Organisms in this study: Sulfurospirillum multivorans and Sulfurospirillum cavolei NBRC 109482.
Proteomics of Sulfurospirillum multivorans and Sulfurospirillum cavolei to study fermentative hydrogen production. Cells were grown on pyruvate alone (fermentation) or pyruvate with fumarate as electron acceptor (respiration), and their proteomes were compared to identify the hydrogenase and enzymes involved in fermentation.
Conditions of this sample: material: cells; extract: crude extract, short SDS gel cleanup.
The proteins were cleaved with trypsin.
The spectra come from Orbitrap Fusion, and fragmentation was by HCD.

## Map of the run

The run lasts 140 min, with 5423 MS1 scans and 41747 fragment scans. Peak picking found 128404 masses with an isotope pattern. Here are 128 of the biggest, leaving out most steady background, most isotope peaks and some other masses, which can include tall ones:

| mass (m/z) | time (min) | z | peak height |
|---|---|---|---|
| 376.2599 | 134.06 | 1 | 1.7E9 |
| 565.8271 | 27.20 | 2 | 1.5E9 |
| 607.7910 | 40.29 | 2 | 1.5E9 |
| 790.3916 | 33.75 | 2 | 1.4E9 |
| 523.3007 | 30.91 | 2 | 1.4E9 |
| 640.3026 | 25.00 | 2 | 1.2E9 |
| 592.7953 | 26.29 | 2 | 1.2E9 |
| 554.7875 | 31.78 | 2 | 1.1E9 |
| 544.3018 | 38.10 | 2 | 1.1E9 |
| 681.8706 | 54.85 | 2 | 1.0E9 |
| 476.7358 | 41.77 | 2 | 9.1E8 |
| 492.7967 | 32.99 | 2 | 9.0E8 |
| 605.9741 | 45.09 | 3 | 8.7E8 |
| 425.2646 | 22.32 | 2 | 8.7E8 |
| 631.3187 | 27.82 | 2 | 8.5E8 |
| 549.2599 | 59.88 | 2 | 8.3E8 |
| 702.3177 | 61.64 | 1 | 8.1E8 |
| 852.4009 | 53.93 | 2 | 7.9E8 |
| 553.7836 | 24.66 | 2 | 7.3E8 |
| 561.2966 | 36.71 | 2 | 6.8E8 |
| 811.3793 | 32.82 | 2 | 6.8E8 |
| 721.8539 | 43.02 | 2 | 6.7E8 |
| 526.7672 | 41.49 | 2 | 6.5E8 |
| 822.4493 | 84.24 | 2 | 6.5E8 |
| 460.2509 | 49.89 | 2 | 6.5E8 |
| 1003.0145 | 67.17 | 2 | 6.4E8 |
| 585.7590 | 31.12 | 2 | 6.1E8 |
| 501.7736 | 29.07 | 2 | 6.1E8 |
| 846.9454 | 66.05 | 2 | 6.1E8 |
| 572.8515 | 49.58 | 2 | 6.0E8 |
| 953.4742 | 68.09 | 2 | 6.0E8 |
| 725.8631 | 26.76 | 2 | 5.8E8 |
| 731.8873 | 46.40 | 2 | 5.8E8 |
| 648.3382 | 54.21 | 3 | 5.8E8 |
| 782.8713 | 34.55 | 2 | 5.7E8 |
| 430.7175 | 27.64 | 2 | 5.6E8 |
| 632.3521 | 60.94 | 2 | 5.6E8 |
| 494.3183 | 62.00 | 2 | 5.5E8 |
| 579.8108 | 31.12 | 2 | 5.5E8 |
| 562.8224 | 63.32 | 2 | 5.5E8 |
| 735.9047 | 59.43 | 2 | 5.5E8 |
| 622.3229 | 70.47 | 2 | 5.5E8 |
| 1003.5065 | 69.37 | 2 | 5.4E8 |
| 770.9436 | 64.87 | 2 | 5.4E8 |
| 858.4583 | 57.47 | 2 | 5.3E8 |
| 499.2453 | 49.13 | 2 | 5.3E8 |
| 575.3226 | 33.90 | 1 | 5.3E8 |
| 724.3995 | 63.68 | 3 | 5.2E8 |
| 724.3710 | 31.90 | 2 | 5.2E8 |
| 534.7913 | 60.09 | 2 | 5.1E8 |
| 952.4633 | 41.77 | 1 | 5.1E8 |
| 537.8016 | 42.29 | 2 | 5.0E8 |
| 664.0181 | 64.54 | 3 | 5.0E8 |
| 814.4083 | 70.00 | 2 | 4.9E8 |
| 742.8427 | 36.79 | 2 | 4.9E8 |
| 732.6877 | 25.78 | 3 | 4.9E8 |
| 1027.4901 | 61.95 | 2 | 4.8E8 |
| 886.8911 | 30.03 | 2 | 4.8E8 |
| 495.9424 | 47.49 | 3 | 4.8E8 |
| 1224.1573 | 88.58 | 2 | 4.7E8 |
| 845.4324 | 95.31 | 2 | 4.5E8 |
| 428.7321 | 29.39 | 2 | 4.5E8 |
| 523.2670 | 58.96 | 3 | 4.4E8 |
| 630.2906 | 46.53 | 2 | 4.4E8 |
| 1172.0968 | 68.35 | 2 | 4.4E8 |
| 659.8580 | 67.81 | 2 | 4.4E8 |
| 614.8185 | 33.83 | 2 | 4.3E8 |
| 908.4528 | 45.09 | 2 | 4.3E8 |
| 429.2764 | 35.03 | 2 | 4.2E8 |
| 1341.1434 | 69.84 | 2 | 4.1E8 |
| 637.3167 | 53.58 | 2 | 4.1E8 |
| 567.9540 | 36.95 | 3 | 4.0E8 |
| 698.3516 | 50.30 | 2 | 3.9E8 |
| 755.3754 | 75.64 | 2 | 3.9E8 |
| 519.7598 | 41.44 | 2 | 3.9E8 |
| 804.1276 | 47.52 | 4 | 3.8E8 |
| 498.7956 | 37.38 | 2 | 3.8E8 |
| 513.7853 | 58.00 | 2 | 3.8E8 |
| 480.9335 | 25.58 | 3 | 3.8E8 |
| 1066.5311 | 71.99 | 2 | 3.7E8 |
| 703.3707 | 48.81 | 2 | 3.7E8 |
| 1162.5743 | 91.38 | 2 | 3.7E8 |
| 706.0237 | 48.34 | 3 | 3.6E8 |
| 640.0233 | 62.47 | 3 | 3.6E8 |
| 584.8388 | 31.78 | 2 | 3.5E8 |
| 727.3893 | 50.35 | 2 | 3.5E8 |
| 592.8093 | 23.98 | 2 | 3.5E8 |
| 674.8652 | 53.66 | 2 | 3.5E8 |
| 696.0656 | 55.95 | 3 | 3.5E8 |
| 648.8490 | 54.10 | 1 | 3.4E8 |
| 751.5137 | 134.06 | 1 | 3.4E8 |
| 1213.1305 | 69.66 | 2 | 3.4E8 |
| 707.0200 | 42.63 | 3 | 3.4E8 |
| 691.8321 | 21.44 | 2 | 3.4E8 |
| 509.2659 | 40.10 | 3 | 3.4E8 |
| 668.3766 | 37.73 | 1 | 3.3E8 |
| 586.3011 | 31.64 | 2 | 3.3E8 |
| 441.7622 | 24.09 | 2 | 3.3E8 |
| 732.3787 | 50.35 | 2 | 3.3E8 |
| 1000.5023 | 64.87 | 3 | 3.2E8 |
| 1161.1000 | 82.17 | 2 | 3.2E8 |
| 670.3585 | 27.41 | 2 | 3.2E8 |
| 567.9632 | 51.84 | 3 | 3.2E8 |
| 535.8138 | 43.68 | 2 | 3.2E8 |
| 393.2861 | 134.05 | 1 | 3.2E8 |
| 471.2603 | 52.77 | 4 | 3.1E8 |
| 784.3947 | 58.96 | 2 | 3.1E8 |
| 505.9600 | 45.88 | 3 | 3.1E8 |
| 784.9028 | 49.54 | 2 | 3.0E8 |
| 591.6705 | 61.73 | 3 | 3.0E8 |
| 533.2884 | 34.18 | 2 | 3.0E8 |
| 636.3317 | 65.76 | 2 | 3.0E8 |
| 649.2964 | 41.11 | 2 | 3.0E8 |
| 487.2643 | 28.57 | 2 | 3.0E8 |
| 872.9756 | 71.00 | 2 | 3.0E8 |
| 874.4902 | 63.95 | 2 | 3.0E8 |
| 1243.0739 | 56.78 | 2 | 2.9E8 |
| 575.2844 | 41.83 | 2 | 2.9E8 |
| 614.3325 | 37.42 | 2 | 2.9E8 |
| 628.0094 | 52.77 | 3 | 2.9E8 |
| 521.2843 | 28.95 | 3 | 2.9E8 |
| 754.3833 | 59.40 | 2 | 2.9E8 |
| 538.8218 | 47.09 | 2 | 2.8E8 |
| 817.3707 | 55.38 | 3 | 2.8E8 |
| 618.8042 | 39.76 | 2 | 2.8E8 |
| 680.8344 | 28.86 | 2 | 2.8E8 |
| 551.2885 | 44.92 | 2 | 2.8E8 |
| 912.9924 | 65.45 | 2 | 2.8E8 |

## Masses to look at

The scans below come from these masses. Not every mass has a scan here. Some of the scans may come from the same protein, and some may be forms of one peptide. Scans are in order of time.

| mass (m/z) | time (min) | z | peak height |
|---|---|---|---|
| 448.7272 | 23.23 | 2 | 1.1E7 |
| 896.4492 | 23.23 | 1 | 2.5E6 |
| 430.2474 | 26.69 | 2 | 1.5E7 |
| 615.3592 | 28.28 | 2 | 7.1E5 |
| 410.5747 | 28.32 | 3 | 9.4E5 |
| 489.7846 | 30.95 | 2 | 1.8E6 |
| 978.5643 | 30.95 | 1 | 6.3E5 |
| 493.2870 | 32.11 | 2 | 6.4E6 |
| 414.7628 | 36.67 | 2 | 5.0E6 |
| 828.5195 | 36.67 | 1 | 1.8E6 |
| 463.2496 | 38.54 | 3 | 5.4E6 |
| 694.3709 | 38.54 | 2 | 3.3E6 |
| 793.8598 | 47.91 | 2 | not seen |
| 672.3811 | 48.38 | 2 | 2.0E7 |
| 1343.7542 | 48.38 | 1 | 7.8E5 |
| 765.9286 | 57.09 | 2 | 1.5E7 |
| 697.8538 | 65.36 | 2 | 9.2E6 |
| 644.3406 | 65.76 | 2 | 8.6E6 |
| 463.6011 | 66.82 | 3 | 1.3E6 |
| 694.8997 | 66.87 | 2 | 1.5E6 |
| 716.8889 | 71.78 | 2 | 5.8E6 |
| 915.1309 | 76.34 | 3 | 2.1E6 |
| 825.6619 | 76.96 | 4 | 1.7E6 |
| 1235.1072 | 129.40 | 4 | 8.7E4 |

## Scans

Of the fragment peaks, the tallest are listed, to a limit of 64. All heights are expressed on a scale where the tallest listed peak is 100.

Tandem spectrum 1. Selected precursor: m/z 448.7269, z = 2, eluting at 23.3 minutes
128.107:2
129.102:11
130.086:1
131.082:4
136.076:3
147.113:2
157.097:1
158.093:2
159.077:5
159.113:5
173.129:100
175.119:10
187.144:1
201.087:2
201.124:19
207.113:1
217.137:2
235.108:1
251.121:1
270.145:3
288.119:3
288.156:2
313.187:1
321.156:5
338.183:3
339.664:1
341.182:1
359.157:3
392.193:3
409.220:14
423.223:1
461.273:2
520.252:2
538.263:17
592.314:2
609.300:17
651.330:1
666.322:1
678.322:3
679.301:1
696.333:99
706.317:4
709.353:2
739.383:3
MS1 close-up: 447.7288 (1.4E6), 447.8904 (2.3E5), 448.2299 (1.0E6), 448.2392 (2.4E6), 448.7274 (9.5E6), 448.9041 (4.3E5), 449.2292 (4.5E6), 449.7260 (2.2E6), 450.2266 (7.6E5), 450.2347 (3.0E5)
Ranking:
1) SLSAEAYR, firm
Source protein: Septum site-determining protein MinD (minD, A0AA86DZ40)
Matched peaks: 131.082 [internal-SA-CO] | 136.076 [immonium Y] | 158.093 [y1-NH3] | 159.077 [internal-SA] | 173.129 [a2] | 175.119 [y1] | 201.087 [internal-AE] | 201.124 [b2] | 207.113 [internal-AY-CO] | 235.108 [internal-AY] | 270.145 [b3-H2O] | 288.119 [internal-SAE] | 288.156 [b3] | 321.156 [y2-NH3] | 338.183 [y2] | 339.664 [y6-H2O++] | 341.182 [b4-H2O] | 359.157 [internal-SAEA] | 392.193 [y3-NH3] | 409.220 [y3] | 520.252 [y4-H2O] | 538.263 [y4] | 609.300 [y5] | 678.322 [y6-H2O] | 679.301 [y6-NH3] | 696.333 [y6]

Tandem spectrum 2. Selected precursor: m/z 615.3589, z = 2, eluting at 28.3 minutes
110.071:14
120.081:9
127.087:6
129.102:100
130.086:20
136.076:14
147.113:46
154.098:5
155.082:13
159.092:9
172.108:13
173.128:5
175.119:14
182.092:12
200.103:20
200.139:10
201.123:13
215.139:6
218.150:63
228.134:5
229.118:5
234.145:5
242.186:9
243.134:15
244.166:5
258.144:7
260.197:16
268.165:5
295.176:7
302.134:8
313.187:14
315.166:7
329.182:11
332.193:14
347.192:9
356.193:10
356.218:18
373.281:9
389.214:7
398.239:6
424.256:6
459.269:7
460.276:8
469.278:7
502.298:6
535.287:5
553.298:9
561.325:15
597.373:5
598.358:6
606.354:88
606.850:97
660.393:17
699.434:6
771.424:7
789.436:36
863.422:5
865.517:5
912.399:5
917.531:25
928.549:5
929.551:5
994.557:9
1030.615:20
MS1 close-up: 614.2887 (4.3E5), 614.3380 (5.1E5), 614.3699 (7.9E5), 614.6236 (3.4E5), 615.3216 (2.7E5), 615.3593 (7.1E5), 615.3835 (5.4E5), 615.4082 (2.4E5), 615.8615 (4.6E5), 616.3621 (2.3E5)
Ranking:
1) QALKEVTLEAK, firm
Source protein: Lipid A export ATP-binding/permease protein (SMUL_1473, A0AA86ANK7)
Matched peaks: 129.102 [y1-H2O] | 130.086 [y1-NH3] | 147.113 [y1] | 172.108 [a2] | 182.092 [b2-H2O] | 200.103 [b2] | 200.139 [y2-H2O] | 201.123 [y2-NH3] | 215.139 [internal-TL] | 218.150 [y2] | 229.118 [internal-EV] | 242.186 [internal-LK] | 243.134 [internal-LE] | 258.144 [internal-KE] | 295.176 [b3-H2O] | 313.187 [b3] | 329.182 [y3-H2O] | 347.192 [y3] | 424.256 [b4-NH3] | 459.269 [y8++] | 460.276 [y4] | 553.298 [b5-NH3] | 561.325 [y5] | 606.354 [precursor-H2O++] | 606.850 [precursor-NH3++] | 660.393 [y6] | 771.424 [y7-H2O] | 789.436 [y7] | 865.517 [b8-H2O] | 917.531 [y8] | 994.557 [b9-H2O] | 1030.615 [y9]

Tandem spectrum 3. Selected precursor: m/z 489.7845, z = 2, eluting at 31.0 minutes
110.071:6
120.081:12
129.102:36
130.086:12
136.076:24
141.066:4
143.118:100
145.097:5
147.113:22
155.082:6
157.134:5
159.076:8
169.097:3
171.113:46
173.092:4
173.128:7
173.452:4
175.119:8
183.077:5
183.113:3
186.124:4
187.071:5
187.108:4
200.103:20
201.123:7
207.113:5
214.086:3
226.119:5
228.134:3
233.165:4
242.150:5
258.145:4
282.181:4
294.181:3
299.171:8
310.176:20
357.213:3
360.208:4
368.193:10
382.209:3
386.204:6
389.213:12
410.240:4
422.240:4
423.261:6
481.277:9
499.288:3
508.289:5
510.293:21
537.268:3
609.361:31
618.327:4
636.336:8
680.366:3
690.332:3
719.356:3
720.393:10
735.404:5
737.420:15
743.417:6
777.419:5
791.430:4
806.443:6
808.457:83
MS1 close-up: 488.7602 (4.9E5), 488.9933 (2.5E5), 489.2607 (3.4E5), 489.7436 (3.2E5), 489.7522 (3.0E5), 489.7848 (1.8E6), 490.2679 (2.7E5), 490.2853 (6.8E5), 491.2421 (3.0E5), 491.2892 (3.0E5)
Ranking:
1) AVAQVSIYK, firm
Source protein: 8-amino-7-oxononanoate synthase (bioF, A0AA86AQ17)
Matched peaks: 129.102 [y1-H2O] | 130.086 [y1-NH3] | 136.076 [immonium Y] | 143.118 [a2] | 147.113 [y1] | 169.097 [internal-VS-H2O] | 171.113 [b2] | 173.128 [internal-SI-CO] | 183.113 [internal-SI-H2O] | 187.108 [internal-VS] | 200.103 [internal-AQ] | 201.123 [internal-SI] | 228.134 [internal-QV] | 242.150 [b3] | 299.171 [internal-VAQ] | 310.176 [y2] | 360.208 [y6-H2O++] | 386.204 [internal-AQVS] | 423.261 [y3] | 510.293 [y4] | 609.361 [y5] | 720.393 [y6-NH3] | 737.420 [y6] | 791.430 [y7-NH3] | 808.457 [y7]

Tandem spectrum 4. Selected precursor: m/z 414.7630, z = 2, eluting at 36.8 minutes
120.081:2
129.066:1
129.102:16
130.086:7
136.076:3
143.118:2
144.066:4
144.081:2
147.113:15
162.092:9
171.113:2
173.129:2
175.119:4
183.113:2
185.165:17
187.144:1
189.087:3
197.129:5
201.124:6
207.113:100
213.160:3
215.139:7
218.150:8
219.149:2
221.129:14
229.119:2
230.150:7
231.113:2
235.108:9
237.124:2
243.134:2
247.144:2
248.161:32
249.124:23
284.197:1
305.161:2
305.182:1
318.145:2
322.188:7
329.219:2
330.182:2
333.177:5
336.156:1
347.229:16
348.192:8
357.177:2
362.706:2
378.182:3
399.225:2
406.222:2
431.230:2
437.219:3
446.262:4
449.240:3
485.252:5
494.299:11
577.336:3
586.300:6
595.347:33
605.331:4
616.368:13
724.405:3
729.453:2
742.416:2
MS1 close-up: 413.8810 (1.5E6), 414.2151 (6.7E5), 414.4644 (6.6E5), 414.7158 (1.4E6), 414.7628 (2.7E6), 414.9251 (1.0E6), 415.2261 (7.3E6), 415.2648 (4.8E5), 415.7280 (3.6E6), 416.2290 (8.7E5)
Ranking:
1) VIGIIDAK, firm
Source protein: Septum site-determining protein MinD (minD, A0AA86DZ40)
Matched peaks: 129.102 [y1-H2O] | 130.086 [y1-NH3] | 147.113 [y1] | 185.165 [a2] | 201.124 [y2-NH3] | 213.160 [b2] | 218.150 [y2] | 333.177 [y3] | 446.262 [y4] | 616.368 [y6] | 729.453 [y7]
Likely also present: SFTFVTK (2+, m/z 415.23): 235.108 [b2] | 248.161 [y2] | 336.156 [b3] | 347.229 [y3] | 494.299 [y4] | 595.347 [y5] | 742.416 [y6]

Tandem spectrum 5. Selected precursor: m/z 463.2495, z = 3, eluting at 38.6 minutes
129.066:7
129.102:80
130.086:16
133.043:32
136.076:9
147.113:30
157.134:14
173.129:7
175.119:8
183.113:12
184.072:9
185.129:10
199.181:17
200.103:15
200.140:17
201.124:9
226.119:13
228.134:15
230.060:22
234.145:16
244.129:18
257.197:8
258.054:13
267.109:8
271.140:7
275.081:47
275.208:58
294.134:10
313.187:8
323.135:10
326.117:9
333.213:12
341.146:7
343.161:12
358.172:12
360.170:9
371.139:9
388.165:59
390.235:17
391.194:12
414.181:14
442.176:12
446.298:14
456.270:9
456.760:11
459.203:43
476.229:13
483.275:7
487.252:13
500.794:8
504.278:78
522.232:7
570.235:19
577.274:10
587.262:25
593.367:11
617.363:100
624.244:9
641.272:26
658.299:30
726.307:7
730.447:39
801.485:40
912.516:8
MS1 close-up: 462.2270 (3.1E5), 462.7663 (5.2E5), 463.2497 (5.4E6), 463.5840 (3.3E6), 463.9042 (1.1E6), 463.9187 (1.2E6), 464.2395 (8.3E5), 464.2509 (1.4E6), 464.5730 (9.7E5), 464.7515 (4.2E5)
Ranking:
1) C[Carbamidomethyl]NLAQALINDKK, firm
Source protein: Septum site-determining protein MinD (minD, A0AA86DZ40)
Matched peaks: 129.102 [y1-H2O] | 130.086 [y1-NH3] | 133.043 [a1] | 147.113 [y1] | 157.134 [internal-LA-CO] | 185.129 [internal-LA] | 200.103 [internal-AQ] | 200.140 [internal-NL-CO] | 228.134 [internal-NL] | 244.129 [y4-NH3++] | 257.197 [y2-H2O] | 258.054 [b2-NH3] | 271.140 [internal-AQA] | 275.081 [b2] | 275.208 [y2] | 313.187 [internal-LAQ] | 343.161 [internal-IND] | 358.172 [internal-NDK] | 360.170 [a3] | 371.139 [b3-NH3] | 388.165 [b3] | 390.235 [y3] | 442.176 [b4-NH3] | 456.270 [y8-H2O++] | 456.760 [y8-NH3++] | 459.203 [b4] | 487.252 [y4-NH3] | 500.794 [y9++] | 504.278 [y4] | 570.235 [b5-NH3] | 587.262 [b5] | 617.363 [y5] | 641.272 [b6-NH3] | 658.299 [b6] | 730.447 [y6] | 801.485 [y7] | 912.516 [y8-NH3]

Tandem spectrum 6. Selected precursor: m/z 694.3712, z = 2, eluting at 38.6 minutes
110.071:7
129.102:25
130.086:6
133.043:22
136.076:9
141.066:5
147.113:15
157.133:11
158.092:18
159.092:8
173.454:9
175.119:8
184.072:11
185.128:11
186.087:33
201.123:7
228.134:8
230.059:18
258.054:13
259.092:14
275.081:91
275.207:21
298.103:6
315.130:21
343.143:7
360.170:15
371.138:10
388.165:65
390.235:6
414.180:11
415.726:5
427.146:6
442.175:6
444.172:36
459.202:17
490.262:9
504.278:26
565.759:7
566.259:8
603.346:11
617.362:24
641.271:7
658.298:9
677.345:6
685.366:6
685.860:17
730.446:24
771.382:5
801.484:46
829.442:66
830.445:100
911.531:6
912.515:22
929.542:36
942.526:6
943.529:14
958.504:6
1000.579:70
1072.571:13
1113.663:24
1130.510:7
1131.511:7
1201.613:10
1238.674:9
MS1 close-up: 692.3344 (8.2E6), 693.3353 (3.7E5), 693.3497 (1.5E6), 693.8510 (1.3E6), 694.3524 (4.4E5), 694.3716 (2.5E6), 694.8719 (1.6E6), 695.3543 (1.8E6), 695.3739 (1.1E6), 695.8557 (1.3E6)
The same neutral mass as scan 5, at another charge and at about the same time. Recurring here: that scan's b6, y1, y2, y3, y4, y5, y6 and y7.
Ranking:
1) C[Carbamidomethyl]NLAQALINDKK, firm
Source protein: Septum site-determining protein MinD (minD, A0AA86DZ40)
Matched peaks: 129.102 [y1-H2O] | 130.086 [y1-NH3] | 133.043 [a1] | 147.113 [y1] | 157.133 [internal-LA-CO] | 185.128 [internal-LA] | 228.134 [internal-NL] | 258.054 [b2-NH3] | 275.081 [b2] | 275.207 [y2] | 360.170 [a3] | 371.138 [b3-NH3] | 388.165 [b3] | 390.235 [y3] | 442.175 [b4-NH3] | 459.202 [b4] | 504.278 [y4] | 617.362 [y5] | 641.271 [b6-NH3] | 658.298 [b6] | 685.366 [precursor-H2O++] | 685.860 [precursor-NH3++] | 730.446 [y6] | 771.382 [b7] | 801.484 [y7] | 911.531 [y8-H2O] | 912.515 [y8-NH3] | 929.542 [y8] | 1000.579 [y9] | 1113.663 [y10]

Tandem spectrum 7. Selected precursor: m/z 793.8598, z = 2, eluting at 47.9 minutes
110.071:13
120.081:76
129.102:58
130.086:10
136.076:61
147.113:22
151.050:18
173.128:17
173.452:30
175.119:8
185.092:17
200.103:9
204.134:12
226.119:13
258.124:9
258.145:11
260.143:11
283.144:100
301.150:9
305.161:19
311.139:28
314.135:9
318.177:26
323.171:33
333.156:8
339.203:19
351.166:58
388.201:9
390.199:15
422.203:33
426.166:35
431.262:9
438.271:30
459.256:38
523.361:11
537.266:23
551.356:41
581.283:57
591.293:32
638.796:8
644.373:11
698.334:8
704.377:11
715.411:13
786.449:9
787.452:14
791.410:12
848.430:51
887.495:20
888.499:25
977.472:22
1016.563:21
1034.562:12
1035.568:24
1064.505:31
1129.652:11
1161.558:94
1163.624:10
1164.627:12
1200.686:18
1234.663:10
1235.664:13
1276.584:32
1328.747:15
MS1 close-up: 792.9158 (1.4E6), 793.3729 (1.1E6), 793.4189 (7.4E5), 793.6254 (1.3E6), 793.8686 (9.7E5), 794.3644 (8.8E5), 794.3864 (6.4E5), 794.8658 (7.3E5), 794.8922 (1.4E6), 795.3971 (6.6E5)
Ranking:
1) FYDPSEGSIC[Carbamidomethyl]INGK, firm
Source protein: Lipid A export ATP-binding/permease protein (SMUL_1473, A0AA86ANK7)
Matched peaks: 120.081 [immonium F] | 129.102 [y1-H2O] | 130.086 [y1-NH3] | 136.076 [immonium Y] | 147.113 [y1] | 185.092 [internal-PS] | 204.134 [y2] | 258.145 [internal-GSI] | 283.144 [a2] | 301.150 [y3-NH3] | 311.139 [b2] | 314.135 [internal-PSE] | 318.177 [y3] | 426.166 [b3] | 431.262 [y4] | 581.283 [y11++] | 591.293 [y5] | 638.796 [y12++] | 704.377 [y6] | 791.410 [y7] | 848.430 [y8] | 977.472 [y9] | 1064.505 [y10] | 1161.558 [y11] | 1276.584 [y12]
Likely also present: MKQALSELQIEGIK (2+, m/z 794.44): 260.143 [b2] | 388.201 [b3] | 1016.563 [y9] | 1129.652 [y10] | 1200.686 [y11] | 1328.747 [y12]

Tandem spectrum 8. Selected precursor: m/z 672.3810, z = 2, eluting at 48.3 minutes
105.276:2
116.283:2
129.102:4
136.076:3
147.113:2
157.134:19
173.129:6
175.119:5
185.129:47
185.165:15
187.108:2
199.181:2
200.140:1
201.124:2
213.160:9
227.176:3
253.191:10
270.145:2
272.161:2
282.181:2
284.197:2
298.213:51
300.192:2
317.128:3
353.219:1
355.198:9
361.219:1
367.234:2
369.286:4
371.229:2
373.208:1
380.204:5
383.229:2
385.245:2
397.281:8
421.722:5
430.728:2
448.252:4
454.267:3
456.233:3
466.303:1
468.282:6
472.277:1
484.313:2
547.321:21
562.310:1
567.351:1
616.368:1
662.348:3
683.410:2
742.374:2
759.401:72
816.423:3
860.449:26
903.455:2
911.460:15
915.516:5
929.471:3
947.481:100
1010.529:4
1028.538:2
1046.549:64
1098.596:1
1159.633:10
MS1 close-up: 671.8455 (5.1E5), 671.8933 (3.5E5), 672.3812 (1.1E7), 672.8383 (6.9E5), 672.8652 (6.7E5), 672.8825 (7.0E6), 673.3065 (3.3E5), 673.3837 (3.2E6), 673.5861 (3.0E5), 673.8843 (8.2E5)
Ranking:
1) ALIVSTPDVSSVR, firm
Source protein: Septum site-determining protein MinD (minD, A0AA86DZ40)
Matched peaks: 157.134 [a2] | 175.119 [y1] | 185.129 [b2] | 185.165 [internal-IV-CO] | 187.108 [internal-VS] | 199.181 [internal-LI-CO] | 213.160 [internal-IV] | 227.176 [internal-LI] | 282.181 [internal-IVS-H2O] | 298.213 [b3] | 300.192 [internal-IVS] | 361.219 [y3] | 369.286 [a4] | 373.208 [internal-VSSV] | 380.204 [y7++] | 397.281 [b4] | 421.722 [y8-H2O++] | 430.728 [y8++] | 448.252 [y4] | 466.303 [b5-H2O] | 484.313 [b5] | 547.321 [y5] | 567.351 [b6-H2O] | 662.348 [y6] | 742.374 [y7-NH3] | 759.401 [y7] | 860.449 [y8] | 929.471 [y9-H2O] | 947.481 [y9] | 1028.538 [y10-H2O] | 1046.549 [y10] | 1159.633 [y11]

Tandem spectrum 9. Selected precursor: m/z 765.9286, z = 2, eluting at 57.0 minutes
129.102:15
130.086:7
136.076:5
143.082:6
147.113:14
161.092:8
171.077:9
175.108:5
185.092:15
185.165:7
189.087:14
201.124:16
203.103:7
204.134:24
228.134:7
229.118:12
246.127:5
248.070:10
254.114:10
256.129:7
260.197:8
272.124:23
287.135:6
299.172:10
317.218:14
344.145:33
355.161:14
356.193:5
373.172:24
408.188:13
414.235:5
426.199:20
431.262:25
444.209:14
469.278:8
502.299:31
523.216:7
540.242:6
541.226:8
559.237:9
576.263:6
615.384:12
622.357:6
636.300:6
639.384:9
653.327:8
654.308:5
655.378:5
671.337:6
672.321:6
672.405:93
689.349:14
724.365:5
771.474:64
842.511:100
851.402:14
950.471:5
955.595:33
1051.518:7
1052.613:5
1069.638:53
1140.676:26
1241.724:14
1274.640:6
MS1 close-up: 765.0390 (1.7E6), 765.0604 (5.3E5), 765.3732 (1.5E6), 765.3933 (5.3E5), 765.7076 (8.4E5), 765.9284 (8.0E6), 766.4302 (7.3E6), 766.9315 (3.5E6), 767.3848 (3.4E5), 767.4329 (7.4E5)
Ranking:
1) STTTANLAVGLANLGK, firm
Source protein: Septum site-determining protein MinD (minD, A0AA86DZ40)
Matched peaks: 129.102 [y1-H2O] | 130.086 [y1-NH3] | 147.113 [y1] | 161.092 [a2] | 171.077 [b2-H2O] | 175.108 [internal-TT-CO] | 185.092 [internal-TT-H2O] | 189.087 [b2] | 203.103 [internal-TT] | 204.134 [y2] | 228.134 [internal-NL] | 272.124 [b3-H2O] | 287.135 [internal-TAN] | 299.172 [internal-ANL] | 317.218 [y3] | 356.193 [internal-GLAN] | 373.172 [b4-H2O] | 414.235 [y4-NH3] | 431.262 [y4] | 444.209 [b5-H2O] | 502.299 [y5] | 559.237 [b6-NH3] | 576.263 [b6] | 615.384 [y6] | 655.378 [y7-NH3] | 671.337 [b7-H2O] | 672.321 [b7-NH3] | 672.405 [y7] | 689.349 [b7] | 771.474 [y8] | 842.511 [y9] | 955.595 [y10] | 1052.613 [y11-NH3] | 1069.638 [y11] | 1140.676 [y12] | 1241.724 [y13]

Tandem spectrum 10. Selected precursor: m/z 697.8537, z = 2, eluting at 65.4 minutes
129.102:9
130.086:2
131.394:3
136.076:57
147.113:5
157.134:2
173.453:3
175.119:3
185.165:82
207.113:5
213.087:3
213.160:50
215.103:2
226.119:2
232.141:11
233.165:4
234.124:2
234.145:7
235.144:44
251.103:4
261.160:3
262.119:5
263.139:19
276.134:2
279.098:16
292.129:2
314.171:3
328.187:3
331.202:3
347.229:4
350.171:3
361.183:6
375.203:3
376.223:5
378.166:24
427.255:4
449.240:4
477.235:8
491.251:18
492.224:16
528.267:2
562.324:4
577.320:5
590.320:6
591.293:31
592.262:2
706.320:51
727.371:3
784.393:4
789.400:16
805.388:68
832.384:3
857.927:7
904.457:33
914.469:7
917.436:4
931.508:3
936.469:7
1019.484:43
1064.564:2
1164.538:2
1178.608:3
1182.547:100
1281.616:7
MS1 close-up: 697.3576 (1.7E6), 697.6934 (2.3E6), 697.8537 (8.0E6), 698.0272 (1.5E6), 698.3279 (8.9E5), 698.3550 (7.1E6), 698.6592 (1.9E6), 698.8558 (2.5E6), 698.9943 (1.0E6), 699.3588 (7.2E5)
Ranking:
1) IVYDVVDVMEGR, firm
Source protein: Septum site-determining protein MinD (minD, A0AA86DZ40)
Matched peaks: 136.076 [immonium Y] | 175.119 [y1] | 185.165 [a2] | 213.160 [b2] | 215.103 [internal-DV] | 232.141 [y2] | 251.103 [internal-YD-CO] | 279.098 [internal-YD] | 314.171 [internal-DVV] | 361.183 [y3] | 376.223 [b3] | 378.166 [internal-VYD] | 477.235 [internal-VYDV] | 491.251 [b4] | 492.224 [y4] | 562.324 [a5] | 590.320 [b5] | 591.293 [y5] | 706.320 [y6] | 805.388 [y7] | 904.457 [y8] | 1019.484 [y9] | 1164.538 [y10-H2O] | 1182.547 [y10] | 1281.616 [y11]
Likely also present: YVIFNFQNKFPDTELSK (3+, m/z 697.36): 147.113 [y1] | 234.145 [y2] | 263.139 [b2] | 347.229 [y3] | 577.320 [y5] | 789.400 [y7] | 936.469 [y8] | 1064.564 [y9] | 1178.608 [y10]

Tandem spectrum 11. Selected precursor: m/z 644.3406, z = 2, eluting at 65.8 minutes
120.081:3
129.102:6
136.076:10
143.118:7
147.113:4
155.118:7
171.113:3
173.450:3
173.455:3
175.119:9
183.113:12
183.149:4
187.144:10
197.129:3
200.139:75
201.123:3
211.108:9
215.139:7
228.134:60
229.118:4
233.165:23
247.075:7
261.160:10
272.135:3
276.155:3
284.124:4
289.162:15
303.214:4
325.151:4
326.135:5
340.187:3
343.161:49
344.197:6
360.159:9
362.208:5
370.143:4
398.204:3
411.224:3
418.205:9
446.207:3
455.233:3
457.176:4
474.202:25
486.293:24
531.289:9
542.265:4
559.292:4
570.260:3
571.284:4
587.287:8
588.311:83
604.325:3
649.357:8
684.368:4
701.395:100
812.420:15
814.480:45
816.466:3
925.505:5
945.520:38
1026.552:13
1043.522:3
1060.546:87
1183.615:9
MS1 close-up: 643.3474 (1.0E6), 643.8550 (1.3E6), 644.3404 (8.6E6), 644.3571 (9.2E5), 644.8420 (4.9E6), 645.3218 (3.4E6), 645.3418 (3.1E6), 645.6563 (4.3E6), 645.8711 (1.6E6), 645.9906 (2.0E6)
Ranking:
1) NLDMILGLENR, firm
Source protein: Septum site-determining protein MinD (minD, A0AA86DZ40)
Matched peaks: 143.118 [internal-LG-CO] | 171.113 [internal-LG] | 175.119 [y1] | 200.139 [a2] | 201.123 [internal-LD-CO] | 211.108 [b2-NH3] | 228.134 [b2] | 229.118 [internal-LD] | 247.075 [internal-DM] | 272.135 [y2-NH3] | 289.162 [y2] | 325.151 [b3-H2O] | 326.135 [b3-NH3] | 343.161 [b3] | 360.159 [internal-LDM] | 418.205 [y3] | 446.207 [a4] | 457.176 [b4-NH3] | 474.202 [b4] | 531.289 [y4] | 559.292 [a5] | 570.260 [b5-NH3] | 571.284 [y5-NH3] | 587.287 [b5] | 588.311 [y5] | 684.368 [y6-NH3] | 701.395 [y6] | 814.480 [y7] | 945.520 [y8] | 1043.522 [y9-NH3] | 1060.546 [y9]

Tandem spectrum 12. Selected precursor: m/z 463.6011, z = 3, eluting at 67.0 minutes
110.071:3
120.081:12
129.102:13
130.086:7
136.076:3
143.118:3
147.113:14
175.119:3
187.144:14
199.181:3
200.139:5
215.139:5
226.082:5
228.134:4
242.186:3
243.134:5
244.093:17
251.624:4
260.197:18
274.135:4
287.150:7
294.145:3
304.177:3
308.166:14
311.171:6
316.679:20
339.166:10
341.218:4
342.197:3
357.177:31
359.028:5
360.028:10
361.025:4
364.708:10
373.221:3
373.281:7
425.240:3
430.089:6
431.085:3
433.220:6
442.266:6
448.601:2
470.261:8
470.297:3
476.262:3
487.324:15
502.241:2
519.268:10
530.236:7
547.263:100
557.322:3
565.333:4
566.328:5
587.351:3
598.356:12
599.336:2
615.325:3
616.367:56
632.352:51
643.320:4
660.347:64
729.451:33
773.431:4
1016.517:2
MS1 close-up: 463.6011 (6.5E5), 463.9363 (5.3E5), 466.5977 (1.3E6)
Ranking:
1) FRENILENLLK, firm
Source protein: Lipid A export ATP-binding/permease protein (SMUL_1473, A0AA86ANK7)
Matched peaks: 120.081 [immonium F] | 129.102 [y1-H2O] | 130.086 [y1-NH3] | 147.113 [y1] | 187.144 [y3++] | 200.139 [internal-NI-CO] | 215.139 [internal-LE-CO] | 226.082 [internal-EN-H2O] | 228.134 [internal-NI] | 242.186 [y2-H2O] | 243.134 [internal-LE] | 244.093 [internal-EN] | 260.197 [y2] | 274.135 [b4++] | 287.150 [b2-NH3] | 304.177 [b2] | 339.166 [internal-ENI-H2O] | 341.218 [internal-NIL] | 357.177 [internal-ENI] | 373.281 [y3] | 433.220 [b3] | 470.261 [internal-ENIL] | 470.297 [y4-NH3] | 487.324 [y4] | 519.268 [a4] | 530.236 [b4-NH3] | 547.263 [b4] | 598.356 [y5-H2O] | 599.336 [y5-NH3] | 616.367 [y5] | 632.352 [a5] | 643.320 [b5-NH3] | 660.347 [b5] | 729.451 [y6] | 773.431 [b6] | 1016.517 [b8]

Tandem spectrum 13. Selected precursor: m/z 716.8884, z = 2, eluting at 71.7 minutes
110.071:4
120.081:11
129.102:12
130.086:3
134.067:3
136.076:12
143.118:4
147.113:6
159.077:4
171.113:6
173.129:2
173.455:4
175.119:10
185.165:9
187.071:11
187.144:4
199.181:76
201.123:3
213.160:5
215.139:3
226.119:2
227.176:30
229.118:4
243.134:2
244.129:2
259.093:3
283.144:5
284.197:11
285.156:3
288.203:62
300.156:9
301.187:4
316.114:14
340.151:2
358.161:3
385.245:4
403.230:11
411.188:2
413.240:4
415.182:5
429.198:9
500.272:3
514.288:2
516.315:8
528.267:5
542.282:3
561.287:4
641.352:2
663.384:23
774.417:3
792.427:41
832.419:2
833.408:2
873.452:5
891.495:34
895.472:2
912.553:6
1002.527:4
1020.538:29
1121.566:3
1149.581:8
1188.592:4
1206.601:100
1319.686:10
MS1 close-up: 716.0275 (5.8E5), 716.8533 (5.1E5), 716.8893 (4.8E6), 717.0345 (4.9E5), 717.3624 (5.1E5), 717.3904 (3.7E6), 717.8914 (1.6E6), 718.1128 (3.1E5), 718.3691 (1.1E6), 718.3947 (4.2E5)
Ranking:
1) ILGEEVEFLDIR, firm
Source protein: Septum site-determining protein MinD (minD, A0AA86DZ40)
Matched peaks: 120.081 [immonium F] | 143.118 [internal-LG-CO] | 159.077 [internal-GE-CO] | 171.113 [internal-LG] | 175.119 [y1] | 187.071 [internal-GE] | 199.181 [a2] | 201.123 [internal-EV-CO] | 227.176 [b2] | 229.118 [internal-EV] | 259.093 [internal-EE] | 284.197 [b3] | 288.203 [y2] | 300.156 [internal-LGE] | 316.114 [internal-GEE] | 340.151 [internal-EEV-H2O] | 358.161 [internal-EEV] | 385.245 [a4] | 403.230 [y3] | 413.240 [b4] | 415.182 [internal-GEEV] | 429.198 [internal-LGEE] | 514.288 [a5] | 516.315 [y4] | 542.282 [b5] | 641.352 [b6] | 663.384 [y5] | 774.417 [y6-H2O] | 792.427 [y6] | 891.495 [y7] | 1002.527 [y8-H2O] | 1020.538 [y8] | 1149.581 [y9] | 1188.592 [y10-H2O] | 1206.601 [y10] | 1319.686 [y11]

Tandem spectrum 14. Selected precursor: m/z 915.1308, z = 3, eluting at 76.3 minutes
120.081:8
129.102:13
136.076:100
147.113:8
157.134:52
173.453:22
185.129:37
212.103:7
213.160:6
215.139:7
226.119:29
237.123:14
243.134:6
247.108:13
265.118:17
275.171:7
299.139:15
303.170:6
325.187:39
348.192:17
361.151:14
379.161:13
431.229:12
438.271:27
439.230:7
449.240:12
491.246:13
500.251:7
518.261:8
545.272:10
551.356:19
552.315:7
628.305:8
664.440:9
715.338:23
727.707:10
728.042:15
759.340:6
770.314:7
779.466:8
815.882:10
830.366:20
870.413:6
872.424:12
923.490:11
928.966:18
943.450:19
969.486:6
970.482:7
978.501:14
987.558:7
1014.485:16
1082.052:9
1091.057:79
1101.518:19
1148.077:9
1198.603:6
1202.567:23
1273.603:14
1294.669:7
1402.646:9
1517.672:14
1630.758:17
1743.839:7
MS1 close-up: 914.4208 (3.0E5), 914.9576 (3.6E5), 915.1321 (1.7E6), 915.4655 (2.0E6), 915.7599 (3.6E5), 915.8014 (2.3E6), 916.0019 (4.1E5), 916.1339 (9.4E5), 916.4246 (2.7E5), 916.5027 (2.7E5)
Ranking:
1) AIYTNPQVLILDEATSALDSHSEQK, firm
Source protein: Lipid A export ATP-binding/permease protein (SMUL_1473, A0AA86ANK7)
Matched peaks: 129.102 [y1-H2O] | 136.076 [immonium Y] | 147.113 [y1] | 157.134 [a2] | 185.129 [b2] | 212.103 [internal-NP] | 213.160 [internal-VL] | 226.119 [internal-PQ] | 237.123 [y4-H2O++] | 247.108 [internal-YT-H2O] | 265.118 [internal-YT] | 275.171 [y2] | 325.187 [internal-PQV] | 348.192 [b3] | 361.151 [internal-YTN-H2O] | 379.161 [internal-YTN] | 431.229 [b4-H2O] | 438.271 [internal-PQVL] | 439.230 [internal-NPQV] | 449.240 [b4] | 491.246 [y4] | 545.272 [b5-H2O] | 551.356 [internal-PQVLI] | 628.305 [y5] | 664.440 [internal-PQVLIL] | 715.338 [y6] | 759.340 [y14++] | 815.882 [y15++] | 830.366 [y7] | 872.424 [y16++] | 928.966 [y17++] | 943.450 [y8] | 978.501 [y18++] | 1014.485 [y9] | 1082.052 [y20-H2O++] | 1091.057 [y20++] | 1101.518 [y10] | 1148.077 [y21++] | 1198.603 [y22++] | 1202.567 [y11] | 1273.603 [y12] | 1402.646 [y13] | 1517.672 [y14] | 1630.758 [y15] | 1743.839 [y16]

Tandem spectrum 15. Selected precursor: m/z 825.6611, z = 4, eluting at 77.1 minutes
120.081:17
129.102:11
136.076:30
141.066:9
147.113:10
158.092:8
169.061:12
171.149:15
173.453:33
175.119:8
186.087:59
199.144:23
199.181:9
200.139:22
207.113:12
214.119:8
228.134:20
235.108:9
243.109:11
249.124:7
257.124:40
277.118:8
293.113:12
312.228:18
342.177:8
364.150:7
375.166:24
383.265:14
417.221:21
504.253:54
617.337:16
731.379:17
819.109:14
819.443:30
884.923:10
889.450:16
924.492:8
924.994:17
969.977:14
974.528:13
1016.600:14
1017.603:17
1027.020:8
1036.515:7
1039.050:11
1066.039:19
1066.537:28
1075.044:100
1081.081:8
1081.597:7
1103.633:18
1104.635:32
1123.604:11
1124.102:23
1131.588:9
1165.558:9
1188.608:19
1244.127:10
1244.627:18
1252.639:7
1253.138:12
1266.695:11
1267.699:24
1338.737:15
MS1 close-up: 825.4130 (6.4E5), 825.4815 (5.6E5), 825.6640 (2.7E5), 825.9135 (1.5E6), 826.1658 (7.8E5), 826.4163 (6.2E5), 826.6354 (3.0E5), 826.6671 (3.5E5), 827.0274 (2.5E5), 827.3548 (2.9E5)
Ranking:
1) ANAYEFVQNLPLGIHTHLDEFGTNLSGGQR selected as M+1, good
Source protein: Lipid A export ATP-binding/permease protein (SMUL_1473, A0AA86ANK7)
Matched peaks: 120.081 [immonium F] | 136.076 [immonium Y] | 158.092 [a2] | 169.061 [b2-NH3] | 175.119 [y1] | 186.087 [b2] | 200.139 [internal-VQ-CO] | 207.113 [internal-AY-CO] | 228.134 [internal-VQ] | 235.108 [internal-AY] | 243.109 [internal-QN] | 249.124 [internal-EF-CO] | 257.124 [b3] | 277.118 [internal-EF] | 293.113 [internal-YE] | 342.177 [internal-VQN] | 364.150 [internal-AYE] | 417.221 [y4] | 504.253 [y5] | 617.337 [y6] | 731.379 [y7] | 884.923 [y16++] | 889.450 [y9] | 969.977 [y18++] | 1036.515 [y10] | 1066.039 [y20-H2O++] | 1066.537 [y20-NH3++] | 1075.044 [y20++] | 1131.588 [y21++] | 1165.558 [y11] | 1188.608 [y22++] | 1244.127 [y23-NH3++] | 1244.627 [y23-NH3++ 13C] | 1252.639 [y23++] | 1253.138 [y23++ 13C]

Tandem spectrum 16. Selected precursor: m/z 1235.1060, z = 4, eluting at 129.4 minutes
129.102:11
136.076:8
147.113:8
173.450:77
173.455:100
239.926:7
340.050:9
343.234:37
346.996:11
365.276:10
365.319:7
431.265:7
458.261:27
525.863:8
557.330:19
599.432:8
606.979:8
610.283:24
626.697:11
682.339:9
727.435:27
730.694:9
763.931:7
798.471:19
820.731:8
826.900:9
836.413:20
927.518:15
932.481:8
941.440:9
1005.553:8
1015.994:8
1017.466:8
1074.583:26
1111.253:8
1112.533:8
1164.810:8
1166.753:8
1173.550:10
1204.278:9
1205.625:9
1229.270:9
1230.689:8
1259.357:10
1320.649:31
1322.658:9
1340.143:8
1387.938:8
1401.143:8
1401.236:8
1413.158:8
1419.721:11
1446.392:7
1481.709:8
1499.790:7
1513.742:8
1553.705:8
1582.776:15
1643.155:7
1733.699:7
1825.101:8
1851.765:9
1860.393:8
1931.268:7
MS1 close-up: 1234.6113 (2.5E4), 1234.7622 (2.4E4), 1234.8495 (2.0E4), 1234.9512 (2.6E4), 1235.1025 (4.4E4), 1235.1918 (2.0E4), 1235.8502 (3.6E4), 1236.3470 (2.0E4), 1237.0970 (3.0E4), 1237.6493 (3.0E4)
Ranking: no confident match

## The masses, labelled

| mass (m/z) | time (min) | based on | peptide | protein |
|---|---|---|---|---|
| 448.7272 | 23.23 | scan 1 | SLSAEAYR | minD |
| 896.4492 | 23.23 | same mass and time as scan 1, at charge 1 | SLSAEAYR | minD |
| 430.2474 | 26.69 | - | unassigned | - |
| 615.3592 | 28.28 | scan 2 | QALKEVTLEAK | Lipid A export ATP-binding/permease protein (A0AA86ANK7) |
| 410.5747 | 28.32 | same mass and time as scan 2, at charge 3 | QALKEVTLEAK | Lipid A export ATP-binding/permease protein (A0AA86ANK7) |
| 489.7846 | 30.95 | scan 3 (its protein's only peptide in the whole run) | AVAQVSIYK | bioF (rests on one peptide) |
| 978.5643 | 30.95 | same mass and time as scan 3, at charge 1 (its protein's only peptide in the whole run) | AVAQVSIYK | bioF (rests on one peptide) |
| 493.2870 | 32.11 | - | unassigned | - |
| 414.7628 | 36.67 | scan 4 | VIGIIDAK | minD |
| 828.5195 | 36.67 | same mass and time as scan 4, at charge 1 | VIGIIDAK | minD |
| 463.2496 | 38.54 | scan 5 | C[Carbamidomethyl]NLAQALINDKK | minD |
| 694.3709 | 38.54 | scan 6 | C[Carbamidomethyl]NLAQALINDKK | minD |
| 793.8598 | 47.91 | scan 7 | FYDPSEGSIC[Carbamidomethyl]INGK | Lipid A export ATP-binding/permease protein (A0AA86ANK7) |
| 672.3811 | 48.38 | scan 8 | ALIVSTPDVSSVR | minD |
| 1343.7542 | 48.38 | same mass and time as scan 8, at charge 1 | ALIVSTPDVSSVR | minD |
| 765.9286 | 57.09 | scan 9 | STTTANLAVGLANLGK | minD |
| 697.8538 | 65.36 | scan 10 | IVYDVVDVMEGR | minD |
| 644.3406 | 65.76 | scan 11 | NLDMILGLENR | minD |
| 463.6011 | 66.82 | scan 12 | FRENILENLLK | Lipid A export ATP-binding/permease protein (A0AA86ANK7) |
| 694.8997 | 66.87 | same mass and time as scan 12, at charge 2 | FRENILENLLK | Lipid A export ATP-binding/permease protein (A0AA86ANK7) |
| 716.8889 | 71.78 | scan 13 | ILGEEVEFLDIR | minD |
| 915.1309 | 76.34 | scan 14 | AIYTNPQVLILDEATSALDSHSEQK | Lipid A export ATP-binding/permease protein (A0AA86ANK7) |
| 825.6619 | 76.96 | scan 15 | ANAYEFVQNLPLGIHTHLDEFGTNLSGGQR selected as M+1 | Lipid A export ATP-binding/permease protein (A0AA86ANK7) |
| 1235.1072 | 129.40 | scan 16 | unassigned | - |

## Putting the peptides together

- Scans 1, 4, 5, 6, 8, 9, 10, 11 and 13: 8 peptides of Septum site-determining protein MinD (minD, A0AA86DZ40). These scans cover residues 4-19, 32-66, 125-137, 142-149, 218-225 and 231-242 of its 256 residues.
- Scans 2, 7, 12, 14 and 15: 5 peptides of Lipid A export ATP-binding/permease protein (SMUL_1473, A0AA86ANK7). These scans cover residues 95-105, 350-360, 385-398, 448-477 and 485-509 of its 571 residues.